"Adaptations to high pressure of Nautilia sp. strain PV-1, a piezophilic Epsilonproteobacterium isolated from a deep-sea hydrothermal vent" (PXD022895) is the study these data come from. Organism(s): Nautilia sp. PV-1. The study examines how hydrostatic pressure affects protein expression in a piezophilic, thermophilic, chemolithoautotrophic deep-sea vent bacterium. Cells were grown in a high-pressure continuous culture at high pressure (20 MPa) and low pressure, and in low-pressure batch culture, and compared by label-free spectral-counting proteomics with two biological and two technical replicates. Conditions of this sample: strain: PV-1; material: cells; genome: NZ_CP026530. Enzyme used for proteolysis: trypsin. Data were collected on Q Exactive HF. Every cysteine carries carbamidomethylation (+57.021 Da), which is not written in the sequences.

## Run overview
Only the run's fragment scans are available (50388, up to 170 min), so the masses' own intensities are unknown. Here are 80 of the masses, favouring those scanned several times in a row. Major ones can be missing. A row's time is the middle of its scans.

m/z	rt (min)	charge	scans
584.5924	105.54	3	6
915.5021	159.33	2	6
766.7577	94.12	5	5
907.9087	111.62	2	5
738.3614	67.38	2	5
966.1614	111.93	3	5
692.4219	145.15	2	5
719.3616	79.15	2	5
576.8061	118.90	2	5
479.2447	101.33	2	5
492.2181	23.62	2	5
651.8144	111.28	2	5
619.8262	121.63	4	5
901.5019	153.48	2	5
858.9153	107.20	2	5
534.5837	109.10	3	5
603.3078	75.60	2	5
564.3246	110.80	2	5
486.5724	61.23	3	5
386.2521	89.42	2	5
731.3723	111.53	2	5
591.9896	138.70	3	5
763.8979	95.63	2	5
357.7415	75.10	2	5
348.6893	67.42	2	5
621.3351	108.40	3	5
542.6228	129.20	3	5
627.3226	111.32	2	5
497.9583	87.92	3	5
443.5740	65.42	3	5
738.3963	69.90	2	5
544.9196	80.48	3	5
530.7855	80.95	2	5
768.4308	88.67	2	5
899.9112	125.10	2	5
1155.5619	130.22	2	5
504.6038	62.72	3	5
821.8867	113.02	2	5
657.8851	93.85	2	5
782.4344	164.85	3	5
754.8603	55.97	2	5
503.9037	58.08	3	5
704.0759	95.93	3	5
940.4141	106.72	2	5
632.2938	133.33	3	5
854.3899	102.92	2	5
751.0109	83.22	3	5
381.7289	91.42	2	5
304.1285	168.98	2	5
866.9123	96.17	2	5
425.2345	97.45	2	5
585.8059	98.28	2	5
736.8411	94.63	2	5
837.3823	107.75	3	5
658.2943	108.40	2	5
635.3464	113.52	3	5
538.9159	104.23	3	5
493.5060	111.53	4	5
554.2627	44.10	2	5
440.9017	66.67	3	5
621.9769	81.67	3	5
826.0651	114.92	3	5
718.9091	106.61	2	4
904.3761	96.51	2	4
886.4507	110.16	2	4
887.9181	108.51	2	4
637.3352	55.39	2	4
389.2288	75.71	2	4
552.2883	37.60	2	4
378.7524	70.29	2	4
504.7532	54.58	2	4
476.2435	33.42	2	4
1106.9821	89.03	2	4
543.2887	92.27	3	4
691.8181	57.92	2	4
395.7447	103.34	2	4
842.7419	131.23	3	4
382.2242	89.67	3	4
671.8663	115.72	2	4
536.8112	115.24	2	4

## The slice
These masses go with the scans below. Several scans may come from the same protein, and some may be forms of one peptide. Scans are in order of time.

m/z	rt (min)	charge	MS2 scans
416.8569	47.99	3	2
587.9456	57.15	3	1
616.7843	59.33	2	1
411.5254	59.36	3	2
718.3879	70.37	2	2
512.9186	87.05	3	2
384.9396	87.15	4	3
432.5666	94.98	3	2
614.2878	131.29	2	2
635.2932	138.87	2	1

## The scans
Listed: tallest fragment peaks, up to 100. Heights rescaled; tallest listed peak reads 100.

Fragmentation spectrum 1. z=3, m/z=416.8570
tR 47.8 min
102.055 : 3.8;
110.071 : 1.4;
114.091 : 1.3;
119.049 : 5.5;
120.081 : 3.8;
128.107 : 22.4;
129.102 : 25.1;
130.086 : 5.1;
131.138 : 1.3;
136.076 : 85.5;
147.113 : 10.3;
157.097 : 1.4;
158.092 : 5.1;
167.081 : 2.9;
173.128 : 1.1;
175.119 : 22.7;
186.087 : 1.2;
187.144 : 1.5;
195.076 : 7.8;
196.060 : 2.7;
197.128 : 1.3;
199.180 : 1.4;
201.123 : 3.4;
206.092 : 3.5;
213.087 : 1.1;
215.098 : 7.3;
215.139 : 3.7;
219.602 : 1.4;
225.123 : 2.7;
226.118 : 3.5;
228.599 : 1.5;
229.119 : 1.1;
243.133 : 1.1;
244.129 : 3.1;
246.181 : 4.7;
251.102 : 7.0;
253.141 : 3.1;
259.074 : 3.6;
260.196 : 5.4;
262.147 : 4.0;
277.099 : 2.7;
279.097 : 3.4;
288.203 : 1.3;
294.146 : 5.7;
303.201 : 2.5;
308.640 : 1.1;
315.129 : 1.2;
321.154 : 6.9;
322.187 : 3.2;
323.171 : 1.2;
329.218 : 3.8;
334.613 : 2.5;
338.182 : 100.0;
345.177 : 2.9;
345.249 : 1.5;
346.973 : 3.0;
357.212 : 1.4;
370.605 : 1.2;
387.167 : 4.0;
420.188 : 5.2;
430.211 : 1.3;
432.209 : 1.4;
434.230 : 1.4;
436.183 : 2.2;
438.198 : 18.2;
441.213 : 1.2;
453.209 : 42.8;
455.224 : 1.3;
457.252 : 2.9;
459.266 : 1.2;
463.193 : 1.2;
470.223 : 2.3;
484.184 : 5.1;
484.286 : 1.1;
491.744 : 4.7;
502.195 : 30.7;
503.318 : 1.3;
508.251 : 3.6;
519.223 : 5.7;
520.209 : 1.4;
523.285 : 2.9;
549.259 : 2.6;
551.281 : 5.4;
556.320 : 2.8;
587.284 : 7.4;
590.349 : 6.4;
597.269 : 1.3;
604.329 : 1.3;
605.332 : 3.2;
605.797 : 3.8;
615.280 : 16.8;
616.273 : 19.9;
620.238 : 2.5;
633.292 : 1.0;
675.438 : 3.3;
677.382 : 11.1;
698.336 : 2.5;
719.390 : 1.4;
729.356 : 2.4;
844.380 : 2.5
Proposed sequence: EM[Oxidation]KDIYDYR (0.99)
From: Cytochrome c-552/4 domain-containing protein (NAMH_1280, B9L5N5, Nautilia profundicola)
Labelled peaks:
y2 338.182
imm Y 136.076
y3 453.209
b4-H2O 502.195
y1 175.119
y4 616.273
b5-H2O 615.280
int. YD-CO 251.102
y2-NH3 321.154
y1-NH3 158.092
b3-H2O 387.167
a1 102.055
b2-H2O 259.074
int. YD 279.097
int. DI-CO 201.123
int. KD 244.129
y6 844.380
y5 729.356
y3-NH3 436.183
int. KDI 357.212
b4 520.209
y4^2 308.640
b2-CH4SO 213.087
int. DI 229.119
b5 633.292

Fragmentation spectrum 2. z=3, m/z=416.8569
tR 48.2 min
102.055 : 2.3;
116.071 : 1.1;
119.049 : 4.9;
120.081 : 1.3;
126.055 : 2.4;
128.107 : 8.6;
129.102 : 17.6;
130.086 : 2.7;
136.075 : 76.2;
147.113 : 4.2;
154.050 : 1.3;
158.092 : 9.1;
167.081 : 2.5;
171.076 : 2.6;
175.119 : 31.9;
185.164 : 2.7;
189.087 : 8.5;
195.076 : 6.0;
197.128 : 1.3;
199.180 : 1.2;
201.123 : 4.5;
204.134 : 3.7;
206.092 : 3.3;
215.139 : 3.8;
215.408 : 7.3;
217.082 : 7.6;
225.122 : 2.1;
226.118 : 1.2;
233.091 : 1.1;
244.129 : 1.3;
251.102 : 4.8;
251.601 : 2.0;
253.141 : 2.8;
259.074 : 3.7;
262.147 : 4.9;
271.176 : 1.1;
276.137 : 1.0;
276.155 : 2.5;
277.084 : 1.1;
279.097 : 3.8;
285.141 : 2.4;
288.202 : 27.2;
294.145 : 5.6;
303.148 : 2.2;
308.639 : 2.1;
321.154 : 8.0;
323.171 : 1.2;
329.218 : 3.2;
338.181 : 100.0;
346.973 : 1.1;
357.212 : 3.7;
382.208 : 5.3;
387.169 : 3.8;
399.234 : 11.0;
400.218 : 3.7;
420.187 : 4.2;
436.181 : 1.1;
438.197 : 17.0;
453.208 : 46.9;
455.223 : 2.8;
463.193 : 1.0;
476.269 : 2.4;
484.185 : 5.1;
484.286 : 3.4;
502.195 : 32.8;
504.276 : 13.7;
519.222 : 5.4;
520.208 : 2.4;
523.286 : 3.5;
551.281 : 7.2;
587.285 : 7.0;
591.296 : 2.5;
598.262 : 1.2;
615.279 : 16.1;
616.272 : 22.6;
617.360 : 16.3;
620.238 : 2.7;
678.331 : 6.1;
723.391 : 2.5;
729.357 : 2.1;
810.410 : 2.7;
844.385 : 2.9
Same precursor as scan 1 and at about the same time. Shared peaks include that scan's b4, y1, y2, y3, y4, y4^2, y5 and y6.
Proposed sequence: EM[Oxidation]KDIYDYR (0.99)
From: Cytochrome c-552/4 domain-containing protein (NAMH_1280, B9L5N5, Nautilia profundicola)
Labelled peaks:
y2 338.181
imm Y 136.075
y3 453.208
b4-H2O 502.195
y1 175.119
y4 616.272
b5-H2O 615.279
y1-NH3 158.092
y2-NH3 321.154
int. YD-CO 251.102
int. YD 279.097
b3-H2O 387.169
b2-H2O 259.074
int. KDI 357.212
y6 844.385
b4 520.208
a1 102.055
y4^2 308.639
y5 729.357
b4-H2O^2 251.601
int. KD 244.129
y4-H2O 598.262
b2 277.084
y3-NH3 436.181
int. M[Oxidation]K 276.137

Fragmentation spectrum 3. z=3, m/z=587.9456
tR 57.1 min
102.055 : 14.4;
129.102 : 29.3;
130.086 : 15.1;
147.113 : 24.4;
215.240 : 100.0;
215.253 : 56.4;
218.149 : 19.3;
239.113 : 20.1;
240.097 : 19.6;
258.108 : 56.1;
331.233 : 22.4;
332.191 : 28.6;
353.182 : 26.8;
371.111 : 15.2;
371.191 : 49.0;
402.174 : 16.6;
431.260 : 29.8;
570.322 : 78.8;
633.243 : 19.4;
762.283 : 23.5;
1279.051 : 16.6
Proposed sequence: THYCAEVNENLVGQK (0.99)
From: Aspartate--tRNA(Asp/Asn) ligase (aspS, B9L9Y6, Nautilia profundicola)
Labelled peaks:
y4 431.260
y1-H2O 129.102
y3 332.191
y1 147.113
b6 762.283
b2 239.113
b5 633.243
b3 402.174
y1-NH3 130.086
imm E 102.055

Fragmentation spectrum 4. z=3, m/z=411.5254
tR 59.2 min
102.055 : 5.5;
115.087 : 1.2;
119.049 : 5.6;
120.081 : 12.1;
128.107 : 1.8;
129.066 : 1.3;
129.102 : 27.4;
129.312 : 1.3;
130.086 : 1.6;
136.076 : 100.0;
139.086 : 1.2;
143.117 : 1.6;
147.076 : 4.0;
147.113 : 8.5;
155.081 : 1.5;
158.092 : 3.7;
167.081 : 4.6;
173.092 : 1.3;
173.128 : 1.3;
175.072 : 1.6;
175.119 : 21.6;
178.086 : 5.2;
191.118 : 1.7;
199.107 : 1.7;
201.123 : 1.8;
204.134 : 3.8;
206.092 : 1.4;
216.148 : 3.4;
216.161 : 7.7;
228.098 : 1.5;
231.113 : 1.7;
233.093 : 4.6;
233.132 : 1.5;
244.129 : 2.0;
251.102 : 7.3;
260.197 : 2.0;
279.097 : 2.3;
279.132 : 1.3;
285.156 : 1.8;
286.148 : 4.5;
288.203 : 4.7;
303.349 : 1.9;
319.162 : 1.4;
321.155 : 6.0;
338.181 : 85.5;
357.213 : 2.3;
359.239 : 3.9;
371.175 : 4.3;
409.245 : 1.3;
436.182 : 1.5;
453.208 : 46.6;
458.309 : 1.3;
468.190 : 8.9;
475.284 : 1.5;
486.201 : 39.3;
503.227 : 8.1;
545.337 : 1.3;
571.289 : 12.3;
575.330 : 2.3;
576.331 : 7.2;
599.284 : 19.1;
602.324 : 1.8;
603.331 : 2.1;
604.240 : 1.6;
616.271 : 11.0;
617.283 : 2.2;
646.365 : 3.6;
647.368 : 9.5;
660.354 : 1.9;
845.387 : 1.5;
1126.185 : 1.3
Compared with scan 2, the neutral mass is about 15.99 Da lighter. Recurring here: that scan's y1, y2, y3 and y4.
Proposed sequence: EMKDIYDYR (0.98)
From: Cytochrome c-552/4 domain-containing protein (NAMH_1280, B9L5N5, Nautilia profundicola)
Labelled peaks:
imm Y 136.076
y2 338.181
y3 453.208
b4-H2O 486.201
y1 175.119
b5-H2O 599.284
y4 616.271
int. YD-CO 251.102
y2-NH3 321.155
a1 102.055
a2 233.093
b3-H2O 371.175
y1-NH3 158.092
int. YD 279.097
int. KDI 357.213
int. KD 244.129
y3-NH3 436.182

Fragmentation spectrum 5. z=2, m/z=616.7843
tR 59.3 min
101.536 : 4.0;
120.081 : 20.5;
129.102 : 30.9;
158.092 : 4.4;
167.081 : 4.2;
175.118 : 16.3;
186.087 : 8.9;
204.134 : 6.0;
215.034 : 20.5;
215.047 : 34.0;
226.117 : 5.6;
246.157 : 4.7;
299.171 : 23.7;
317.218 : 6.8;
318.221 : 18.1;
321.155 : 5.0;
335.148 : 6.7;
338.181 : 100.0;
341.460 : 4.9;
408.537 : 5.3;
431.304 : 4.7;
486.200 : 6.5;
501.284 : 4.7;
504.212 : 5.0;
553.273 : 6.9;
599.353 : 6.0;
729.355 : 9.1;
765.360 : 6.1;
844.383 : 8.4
Compared with scan 2, the neutral mass is about 15.99 Da lighter. The peaks in common include scan 2's y1, y2, y5 and y6. Shifted by that mass: scan 2's b4 to 504.212.
Proposed sequence: EMKDIYDYR (0.99)
From: Cytochrome c-552/4 domain-containing protein (NAMH_1280, B9L5N5, Nautilia profundicola)
Labelled peaks:
y2 338.181
y1 175.118
y5 729.355
y6 844.383
b4-H2O 486.200
y2-NH3 321.155
b4 504.212
y1-NH3 158.092

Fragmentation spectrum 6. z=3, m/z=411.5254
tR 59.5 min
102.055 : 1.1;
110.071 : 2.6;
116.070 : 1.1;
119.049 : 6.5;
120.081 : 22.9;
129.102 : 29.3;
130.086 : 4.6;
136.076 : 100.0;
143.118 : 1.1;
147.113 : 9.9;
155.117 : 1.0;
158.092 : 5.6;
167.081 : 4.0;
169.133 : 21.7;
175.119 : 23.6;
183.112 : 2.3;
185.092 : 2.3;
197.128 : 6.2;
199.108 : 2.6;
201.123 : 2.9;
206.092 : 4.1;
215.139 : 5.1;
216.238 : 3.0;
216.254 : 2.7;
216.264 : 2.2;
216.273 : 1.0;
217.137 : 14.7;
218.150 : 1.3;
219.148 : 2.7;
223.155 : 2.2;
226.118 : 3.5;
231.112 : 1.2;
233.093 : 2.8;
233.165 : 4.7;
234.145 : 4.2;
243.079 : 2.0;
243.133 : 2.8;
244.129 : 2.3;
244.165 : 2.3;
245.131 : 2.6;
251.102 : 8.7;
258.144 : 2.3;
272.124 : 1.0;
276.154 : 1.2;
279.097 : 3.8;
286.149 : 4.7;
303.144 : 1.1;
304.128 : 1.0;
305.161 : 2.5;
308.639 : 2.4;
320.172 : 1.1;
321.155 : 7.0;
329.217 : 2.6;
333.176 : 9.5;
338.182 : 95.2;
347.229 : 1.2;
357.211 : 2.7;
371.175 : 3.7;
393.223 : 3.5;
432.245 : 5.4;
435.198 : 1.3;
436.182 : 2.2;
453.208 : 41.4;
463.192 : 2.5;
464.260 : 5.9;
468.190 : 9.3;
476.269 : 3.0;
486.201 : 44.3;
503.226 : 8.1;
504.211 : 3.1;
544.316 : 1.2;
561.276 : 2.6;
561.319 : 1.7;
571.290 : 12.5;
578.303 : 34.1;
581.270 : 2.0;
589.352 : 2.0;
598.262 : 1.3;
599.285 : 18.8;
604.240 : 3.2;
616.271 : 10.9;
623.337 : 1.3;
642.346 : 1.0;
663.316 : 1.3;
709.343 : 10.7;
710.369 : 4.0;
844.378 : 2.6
Same precursor as scan 4 and at about the same time. Shared peaks include that scan's y1, y2, y3 and y4.
Proposed sequence: EMKDIYDYR (0.99)
From: Cytochrome c-552/4 domain-containing protein (NAMH_1280, B9L5N5, Nautilia profundicola)
Labelled peaks:
imm Y 136.076
y2 338.182
b4-H2O 486.201
y3 453.208
y1 175.119
b5-H2O 599.285
y4 616.271
int. YD-CO 251.102
y2-NH3 321.155
y1-NH3 158.092
int. YD 279.097
b3-H2O 371.175
b4 504.211
a2 233.093
int. KDI 357.211
y6 844.378
y4^2 308.639
int. KD 244.129
y3-NH3 436.182
b2-H2O 243.079
y4-H2O 598.262
y3-H2O 435.198
y2-H2O 320.172
a1 102.055

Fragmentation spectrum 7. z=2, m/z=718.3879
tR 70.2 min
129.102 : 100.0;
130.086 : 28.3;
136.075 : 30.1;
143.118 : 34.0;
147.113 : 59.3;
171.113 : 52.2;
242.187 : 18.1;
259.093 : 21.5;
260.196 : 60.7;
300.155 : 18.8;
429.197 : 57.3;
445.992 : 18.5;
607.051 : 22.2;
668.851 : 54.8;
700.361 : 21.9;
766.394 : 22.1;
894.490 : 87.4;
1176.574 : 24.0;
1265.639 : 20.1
Proposed sequence: VAEEIKDEYVLK (0.99)
From: Aspartate--tRNA(Asp/Asn) ligase (aspS, B9L9Y6, Nautilia profundicola)
Labelled peaks:
y1-H2O 129.102
y7 894.490
y2 260.196
y1 147.113
b4 429.197
y11^2 668.851
b2 171.113
a2 143.118
imm Y 136.075
y1-NH3 130.086
b10 1176.574
y6 766.394
int. EE 259.093
b3 300.155
y2-H2O 242.187

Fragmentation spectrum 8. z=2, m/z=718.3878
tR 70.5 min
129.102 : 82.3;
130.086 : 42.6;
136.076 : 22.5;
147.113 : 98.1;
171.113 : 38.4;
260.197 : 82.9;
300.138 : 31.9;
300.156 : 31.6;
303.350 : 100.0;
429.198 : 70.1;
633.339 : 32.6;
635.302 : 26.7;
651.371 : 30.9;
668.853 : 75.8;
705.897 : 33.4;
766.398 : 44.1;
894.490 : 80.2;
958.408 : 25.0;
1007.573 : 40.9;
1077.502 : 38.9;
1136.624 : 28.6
Same precursor as scan 7 and at about the same time. The peaks in common include scan 7's b2, b3, b4, y1, y2, y6, y7 and y11^2.
Proposed sequence: VAEEIKDEYVLK (0.99)
From: Aspartate--tRNA(Asp/Asn) ligase (aspS, B9L9Y6, Nautilia profundicola)
Labelled peaks:
y1 147.113
y2 260.197
y1-H2O 129.102
y7 894.490
y11^2 668.853
b4 429.198
y6 766.398
y1-NH3 130.086
y8 1007.573
b9 1077.502
b2 171.113
y10^2 633.339
b3 300.156
y5 651.371
y9 1136.624
imm Y 136.076

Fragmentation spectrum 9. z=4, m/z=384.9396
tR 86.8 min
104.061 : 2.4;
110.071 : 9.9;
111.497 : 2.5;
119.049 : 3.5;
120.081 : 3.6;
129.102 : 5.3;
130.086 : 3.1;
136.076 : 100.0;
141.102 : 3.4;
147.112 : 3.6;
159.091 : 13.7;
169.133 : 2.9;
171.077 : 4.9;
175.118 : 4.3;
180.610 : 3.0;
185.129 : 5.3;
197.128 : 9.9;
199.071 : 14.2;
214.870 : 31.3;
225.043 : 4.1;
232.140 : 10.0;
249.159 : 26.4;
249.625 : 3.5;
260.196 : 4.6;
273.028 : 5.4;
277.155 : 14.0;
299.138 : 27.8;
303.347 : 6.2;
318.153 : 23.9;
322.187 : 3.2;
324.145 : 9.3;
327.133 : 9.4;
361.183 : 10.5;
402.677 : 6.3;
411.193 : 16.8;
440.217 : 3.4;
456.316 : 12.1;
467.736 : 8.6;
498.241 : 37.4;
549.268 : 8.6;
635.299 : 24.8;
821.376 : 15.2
Proposed sequence: LYYYLWHHEGR (0.99)
From: Cytochrome c-552/4 domain-containing protein (NAMH_1280, B9L5N5, Nautilia profundicola)
Labelled peaks:
imm Y 136.076
y4 498.241
int. YY-CO 299.138
a2 249.159
y5 635.299
y5^2 318.153
y6^2 411.193
y6 821.376
b2 277.155
imm W 159.091
y3 361.183
y2 232.140
imm H 110.071
int. YY 327.133
int. WH 324.145
y7^2 467.736
y8^2 549.268
y6-NH3^2 402.677
y1 175.118
y4^2 249.625
b3 440.217

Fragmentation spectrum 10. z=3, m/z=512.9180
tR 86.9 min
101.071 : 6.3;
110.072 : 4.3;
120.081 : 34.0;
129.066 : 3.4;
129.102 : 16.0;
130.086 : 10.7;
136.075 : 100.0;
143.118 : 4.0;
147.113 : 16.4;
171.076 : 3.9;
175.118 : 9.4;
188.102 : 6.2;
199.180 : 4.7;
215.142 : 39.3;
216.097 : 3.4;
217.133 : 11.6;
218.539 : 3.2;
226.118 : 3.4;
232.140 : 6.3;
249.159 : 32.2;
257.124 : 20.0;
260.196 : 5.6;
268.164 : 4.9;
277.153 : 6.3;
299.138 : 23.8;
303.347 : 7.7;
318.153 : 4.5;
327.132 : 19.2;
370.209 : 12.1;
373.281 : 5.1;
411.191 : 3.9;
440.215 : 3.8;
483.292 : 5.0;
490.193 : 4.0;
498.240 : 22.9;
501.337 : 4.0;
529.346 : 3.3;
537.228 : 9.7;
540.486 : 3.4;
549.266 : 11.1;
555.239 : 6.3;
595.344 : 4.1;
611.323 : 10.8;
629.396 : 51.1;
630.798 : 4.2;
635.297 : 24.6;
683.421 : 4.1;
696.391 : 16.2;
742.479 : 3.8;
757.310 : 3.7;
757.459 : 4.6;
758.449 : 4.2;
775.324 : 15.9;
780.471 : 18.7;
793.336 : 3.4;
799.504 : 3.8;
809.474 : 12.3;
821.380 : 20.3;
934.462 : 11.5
Same neutral mass as scan 9, at another charge and at about the same time. The peaks in common include that scan's y1, y2, y4, y5, y5^2, y6, y6^2 and y8^2.
Proposed sequence: LYYYLWHHEGR (0.99)
From: Cytochrome c-552/4 domain-containing protein (NAMH_1280, B9L5N5, Nautilia profundicola)
Labelled peaks:
imm Y 136.075
a2 249.159
y5 635.297
y4 498.240
y6 821.380
y7 934.462
y8^2 549.266
y1 175.118
b2 277.153
y2 232.140
y5^2 318.153
imm H 110.072
y9^2 630.798
int. YYY 490.193
y6^2 411.191
b3 440.215

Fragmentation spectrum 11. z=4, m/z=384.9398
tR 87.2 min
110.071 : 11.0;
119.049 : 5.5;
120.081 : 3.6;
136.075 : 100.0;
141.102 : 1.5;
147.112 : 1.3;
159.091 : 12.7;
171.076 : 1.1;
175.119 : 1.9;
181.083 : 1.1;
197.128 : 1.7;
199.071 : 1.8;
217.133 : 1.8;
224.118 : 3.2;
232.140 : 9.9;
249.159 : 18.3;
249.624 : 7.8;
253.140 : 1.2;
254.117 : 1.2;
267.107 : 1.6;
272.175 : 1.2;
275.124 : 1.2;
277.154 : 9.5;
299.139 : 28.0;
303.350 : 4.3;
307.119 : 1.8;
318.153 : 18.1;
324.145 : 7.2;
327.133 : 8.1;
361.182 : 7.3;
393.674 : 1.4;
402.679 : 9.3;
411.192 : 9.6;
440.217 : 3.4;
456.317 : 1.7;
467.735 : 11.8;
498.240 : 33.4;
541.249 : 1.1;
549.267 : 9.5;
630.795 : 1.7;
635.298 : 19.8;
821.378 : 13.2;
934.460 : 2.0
Same precursor as scan 9 and at about the same time. Recurring here: scan 9's y4, y4^2, y5, y5^2, y6, y6^2, y7^2 and y8^2.
Proposed sequence: LYYYLWHHEGR (0.99)
From: Cytochrome c-552/4 domain-containing protein (NAMH_1280, B9L5N5, Nautilia profundicola)
Labelled peaks:
imm Y 136.075
y4 498.240
int. YY-CO 299.139
y5 635.298
a2 249.159
y5^2 318.153
y6 821.378
imm W 159.091
y7^2 467.735
imm H 110.071
y2 232.140
y6^2 411.192
y8^2 549.267
b2 277.154
y6-NH3^2 402.679
int. YY 327.133
y4^2 249.624
y3 361.182
int. WH 324.145
b3 440.217
y7 934.460
y1 175.119
y9^2 630.795
int. HE 267.107
int. HH 275.124

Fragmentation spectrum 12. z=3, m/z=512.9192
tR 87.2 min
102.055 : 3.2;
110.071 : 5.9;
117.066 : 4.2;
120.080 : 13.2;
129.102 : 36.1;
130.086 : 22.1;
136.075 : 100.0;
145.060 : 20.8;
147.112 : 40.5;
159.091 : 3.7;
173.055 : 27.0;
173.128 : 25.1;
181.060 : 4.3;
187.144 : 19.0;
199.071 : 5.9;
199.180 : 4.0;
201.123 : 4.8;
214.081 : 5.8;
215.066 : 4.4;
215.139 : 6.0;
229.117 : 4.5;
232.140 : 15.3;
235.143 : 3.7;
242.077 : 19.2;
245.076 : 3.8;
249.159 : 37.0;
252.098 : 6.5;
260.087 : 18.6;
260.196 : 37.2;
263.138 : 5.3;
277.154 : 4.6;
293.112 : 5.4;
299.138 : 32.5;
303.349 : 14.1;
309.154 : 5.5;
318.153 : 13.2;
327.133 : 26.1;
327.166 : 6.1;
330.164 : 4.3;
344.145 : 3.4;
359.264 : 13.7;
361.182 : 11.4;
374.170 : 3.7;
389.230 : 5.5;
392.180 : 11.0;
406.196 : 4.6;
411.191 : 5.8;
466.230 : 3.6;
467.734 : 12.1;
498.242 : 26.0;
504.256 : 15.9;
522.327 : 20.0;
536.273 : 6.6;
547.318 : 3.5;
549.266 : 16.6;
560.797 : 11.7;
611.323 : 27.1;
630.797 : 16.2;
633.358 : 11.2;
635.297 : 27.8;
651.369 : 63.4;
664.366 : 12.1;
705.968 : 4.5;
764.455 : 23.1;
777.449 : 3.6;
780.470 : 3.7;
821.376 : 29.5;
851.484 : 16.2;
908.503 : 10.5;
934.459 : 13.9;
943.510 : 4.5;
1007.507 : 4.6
Same precursor as scan 10 and at about the same time. Recurring here: that scan's y4, y5, y5^2, y6, y6^2, y7, y8^2 and y9^2.
Proposed sequence: LYYYLWHHEGR (0.99)
From: Cytochrome c-552/4 domain-containing protein (NAMH_1280, B9L5N5, Nautilia profundicola)
Labelled peaks:
imm Y 136.075
a2 249.159
y6 821.376
y5 635.297
y4 498.242
y8^2 549.266
y9^2 630.797
y2 232.140
y7 934.459
y5^2 318.153
y7^2 467.734
y3 361.182
imm H 110.071
y6^2 411.191
b2 277.154
imm W 159.091
imm E 102.055

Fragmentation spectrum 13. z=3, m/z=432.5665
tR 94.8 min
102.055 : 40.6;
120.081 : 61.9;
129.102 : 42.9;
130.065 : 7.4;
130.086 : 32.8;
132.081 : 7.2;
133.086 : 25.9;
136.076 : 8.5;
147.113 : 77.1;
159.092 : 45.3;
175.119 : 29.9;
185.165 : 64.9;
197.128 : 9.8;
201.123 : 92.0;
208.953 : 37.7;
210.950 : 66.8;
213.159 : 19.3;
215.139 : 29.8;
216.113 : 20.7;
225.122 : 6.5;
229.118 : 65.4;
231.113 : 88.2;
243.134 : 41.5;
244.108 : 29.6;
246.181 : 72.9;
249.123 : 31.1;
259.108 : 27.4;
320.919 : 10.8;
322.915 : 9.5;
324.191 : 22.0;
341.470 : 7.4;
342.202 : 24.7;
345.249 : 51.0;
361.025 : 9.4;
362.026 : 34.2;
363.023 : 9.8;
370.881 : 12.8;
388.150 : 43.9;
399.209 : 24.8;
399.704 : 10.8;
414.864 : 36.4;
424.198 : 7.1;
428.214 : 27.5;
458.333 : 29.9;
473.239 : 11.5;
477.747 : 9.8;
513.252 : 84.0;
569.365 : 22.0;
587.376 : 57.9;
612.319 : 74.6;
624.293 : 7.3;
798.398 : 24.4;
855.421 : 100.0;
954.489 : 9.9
Proposed sequence: VELVGWVNSHR (0.99)
From: Aspartate--tRNA(Asp/Asn) ligase (aspS, B9L9Y6, Nautilia profundicola)
Labelled peaks:
y7 855.421
a2 201.123
y4 513.252
y5 612.319
b2 229.118
imm W 159.092
imm E 102.055
y1 175.119
y7^2 428.214
y3 399.209
b3 342.202
y6 798.398
b3-H2O 324.191
y6^2 399.704
y8 954.489
y8^2 477.747

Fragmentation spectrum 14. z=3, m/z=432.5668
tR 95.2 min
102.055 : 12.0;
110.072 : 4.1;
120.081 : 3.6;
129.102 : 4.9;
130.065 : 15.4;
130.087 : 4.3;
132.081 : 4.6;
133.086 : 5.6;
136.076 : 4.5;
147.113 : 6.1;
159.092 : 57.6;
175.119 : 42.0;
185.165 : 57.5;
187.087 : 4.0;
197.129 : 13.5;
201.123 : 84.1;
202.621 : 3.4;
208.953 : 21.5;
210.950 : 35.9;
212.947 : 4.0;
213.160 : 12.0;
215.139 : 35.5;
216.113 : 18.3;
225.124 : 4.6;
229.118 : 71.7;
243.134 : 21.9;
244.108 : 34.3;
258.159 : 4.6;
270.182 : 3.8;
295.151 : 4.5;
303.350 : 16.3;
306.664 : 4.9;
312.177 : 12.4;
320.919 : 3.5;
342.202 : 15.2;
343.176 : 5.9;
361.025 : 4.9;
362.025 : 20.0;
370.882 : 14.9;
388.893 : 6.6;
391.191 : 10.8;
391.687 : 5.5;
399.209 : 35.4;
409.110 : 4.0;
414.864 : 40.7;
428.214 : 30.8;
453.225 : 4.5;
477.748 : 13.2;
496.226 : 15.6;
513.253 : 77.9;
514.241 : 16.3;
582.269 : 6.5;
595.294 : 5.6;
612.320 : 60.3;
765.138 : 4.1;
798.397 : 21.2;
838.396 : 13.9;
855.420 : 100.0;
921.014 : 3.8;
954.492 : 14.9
Same precursor as scan 13 and at about the same time. The peaks in common include scan 13's y3, y4, y5, y6, y7, y7^2, y8 and y8^2.
Proposed sequence: VELVGWVNSHR (0.99)
From: Aspartate--tRNA(Asp/Asn) ligase (aspS, B9L9Y6, Nautilia profundicola)
Labelled peaks:
y7 855.420
a2 201.123
y4 513.253
b2 229.118
y5 612.320
imm W 159.092
int. LV-CO 185.165
y1 175.119
int. EL-CO 215.139
y3 399.209
int. GW 244.108
y7^2 428.214
int. EL 243.134
y6 798.397
int. GW-CO 216.113
y4-NH3 496.226
b3 342.202
y8 954.492
y7-NH3 838.396
y8^2 477.748
y2 312.177
imm E 102.055
int. LV 213.160
y6-NH3^2 391.191
int. VGW 343.176
y5-NH3 595.294
y5^2 306.664
int. EL-H2O 225.124
y2-NH3 295.151
imm H 110.072
int. LVG 270.182

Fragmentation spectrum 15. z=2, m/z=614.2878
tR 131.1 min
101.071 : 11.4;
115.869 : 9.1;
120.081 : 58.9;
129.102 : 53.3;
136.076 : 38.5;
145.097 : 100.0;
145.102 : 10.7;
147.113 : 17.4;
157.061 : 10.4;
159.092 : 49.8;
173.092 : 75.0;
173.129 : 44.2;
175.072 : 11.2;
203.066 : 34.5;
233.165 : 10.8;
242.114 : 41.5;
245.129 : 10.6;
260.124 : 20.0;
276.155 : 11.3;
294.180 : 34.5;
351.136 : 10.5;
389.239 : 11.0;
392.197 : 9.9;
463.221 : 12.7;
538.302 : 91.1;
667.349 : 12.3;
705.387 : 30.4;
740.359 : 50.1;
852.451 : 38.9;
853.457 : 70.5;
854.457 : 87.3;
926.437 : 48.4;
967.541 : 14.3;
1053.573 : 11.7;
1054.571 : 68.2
Proposed sequence: SDVWSDPFFK (0.99)
From: Cytochrome c-552/4 domain-containing protein (NAMH_1280, B9L5N5, Nautilia profundicola)
Labelled peaks:
y4 538.302
imm F 120.081
y1-H2O 129.102
y6 740.359
imm W 159.092
y7 926.437
y2 294.180
b2 203.066
y1 147.113
a2 175.072
int. PFF 392.197

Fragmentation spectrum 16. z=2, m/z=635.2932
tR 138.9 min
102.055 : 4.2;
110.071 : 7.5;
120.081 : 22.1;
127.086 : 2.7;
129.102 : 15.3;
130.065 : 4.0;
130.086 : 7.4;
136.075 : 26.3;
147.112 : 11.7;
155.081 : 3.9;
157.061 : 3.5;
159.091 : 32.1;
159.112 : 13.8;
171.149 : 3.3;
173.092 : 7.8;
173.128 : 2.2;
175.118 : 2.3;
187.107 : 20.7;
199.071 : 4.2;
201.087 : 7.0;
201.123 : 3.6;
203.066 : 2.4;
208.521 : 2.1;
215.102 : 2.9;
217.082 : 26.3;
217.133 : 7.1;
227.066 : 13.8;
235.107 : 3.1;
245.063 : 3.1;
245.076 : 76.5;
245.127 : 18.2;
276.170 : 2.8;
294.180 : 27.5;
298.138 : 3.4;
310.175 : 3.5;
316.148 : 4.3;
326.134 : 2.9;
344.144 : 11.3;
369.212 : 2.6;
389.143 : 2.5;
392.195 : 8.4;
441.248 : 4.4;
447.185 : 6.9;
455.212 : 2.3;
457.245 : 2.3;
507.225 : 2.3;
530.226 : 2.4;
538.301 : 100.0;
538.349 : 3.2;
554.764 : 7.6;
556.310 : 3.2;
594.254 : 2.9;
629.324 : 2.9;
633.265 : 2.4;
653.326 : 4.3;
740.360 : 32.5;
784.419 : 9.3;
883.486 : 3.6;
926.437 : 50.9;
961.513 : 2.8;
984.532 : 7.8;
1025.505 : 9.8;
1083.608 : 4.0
Compared with scan 15, the neutral mass is about 42.01 Da heavier. Recurring here: that scan's y1, y2, y4, y6 and y7. Moved by the same mass: that scan's b2 to 245.076.
Proposed sequence: [Acetyl]-SDVWSDPFFK (0.85)
From: Cytochrome c-552/4 domain-containing protein (NAMH_1280, B9L5N5, Nautilia profundicola)
Labelled peaks:
y4 538.301
b2 245.076
y7 926.437
y6 740.360
imm W 159.091
y2 294.180
a2 217.082
imm F 120.081
int. DV-CO 187.107
int. PF 245.127
y1-H2O 129.102
b2-H2O 227.066
y1 147.112
b3 344.144
y8 1025.505
int. PFF 392.195
y1-NH3 130.086
int. PF-CO 217.133
int. SDPF 447.185
y3 441.248
y5 653.326
a3 316.148
a1 102.055
int. DV 215.102
b3-H2O 326.134
y2-H2O 276.170
int. WSD 389.143
b4 530.226
int. SD 203.066
int. DPFF 507.225
y7-NH3^2 455.212

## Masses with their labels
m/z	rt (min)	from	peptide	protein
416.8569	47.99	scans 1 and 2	EM[Oxidation]KDIYDYR	Cytochrome c-552/4 domain-containing protein (B9L5N5)
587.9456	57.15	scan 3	THYCAEVNENLVGQK	aspS
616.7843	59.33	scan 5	EMKDIYDYR	Cytochrome c-552/4 domain-containing protein (B9L5N5)
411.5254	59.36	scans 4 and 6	EMKDIYDYR	Cytochrome c-552/4 domain-containing protein (B9L5N5)
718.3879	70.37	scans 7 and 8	VAEEIKDEYVLK	aspS
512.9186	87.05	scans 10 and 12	LYYYLWHHEGR	Cytochrome c-552/4 domain-containing protein (B9L5N5)
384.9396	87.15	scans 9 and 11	LYYYLWHHEGR	Cytochrome c-552/4 domain-containing protein (B9L5N5)
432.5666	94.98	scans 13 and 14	VELVGWVNSHR	aspS
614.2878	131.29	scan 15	SDVWSDPFFK	Cytochrome c-552/4 domain-containing protein (B9L5N5)
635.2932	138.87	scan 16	[Acetyl]-SDVWSDPFFK	Cytochrome c-552/4 domain-containing protein (B9L5N5)

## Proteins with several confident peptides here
- Scans 1, 2, 4, 5, 6, 9, 10, 11, 12, 15 and 16: 3 peptides of Cytochrome c-552/4 domain-containing protein (NAMH_1280, B9L5N5, Nautilia profundicola). These scans cover residues 428-448 and 476-484 of its 510 residues.
- Scans 3, 7, 8, 13 and 14: 3 peptides of Aspartate--tRNA(Asp/Asn) ligase (aspS, B9L9Y6, Nautilia profundicola). These scans cover residues 3-28 and 60-71 of its 588 residues.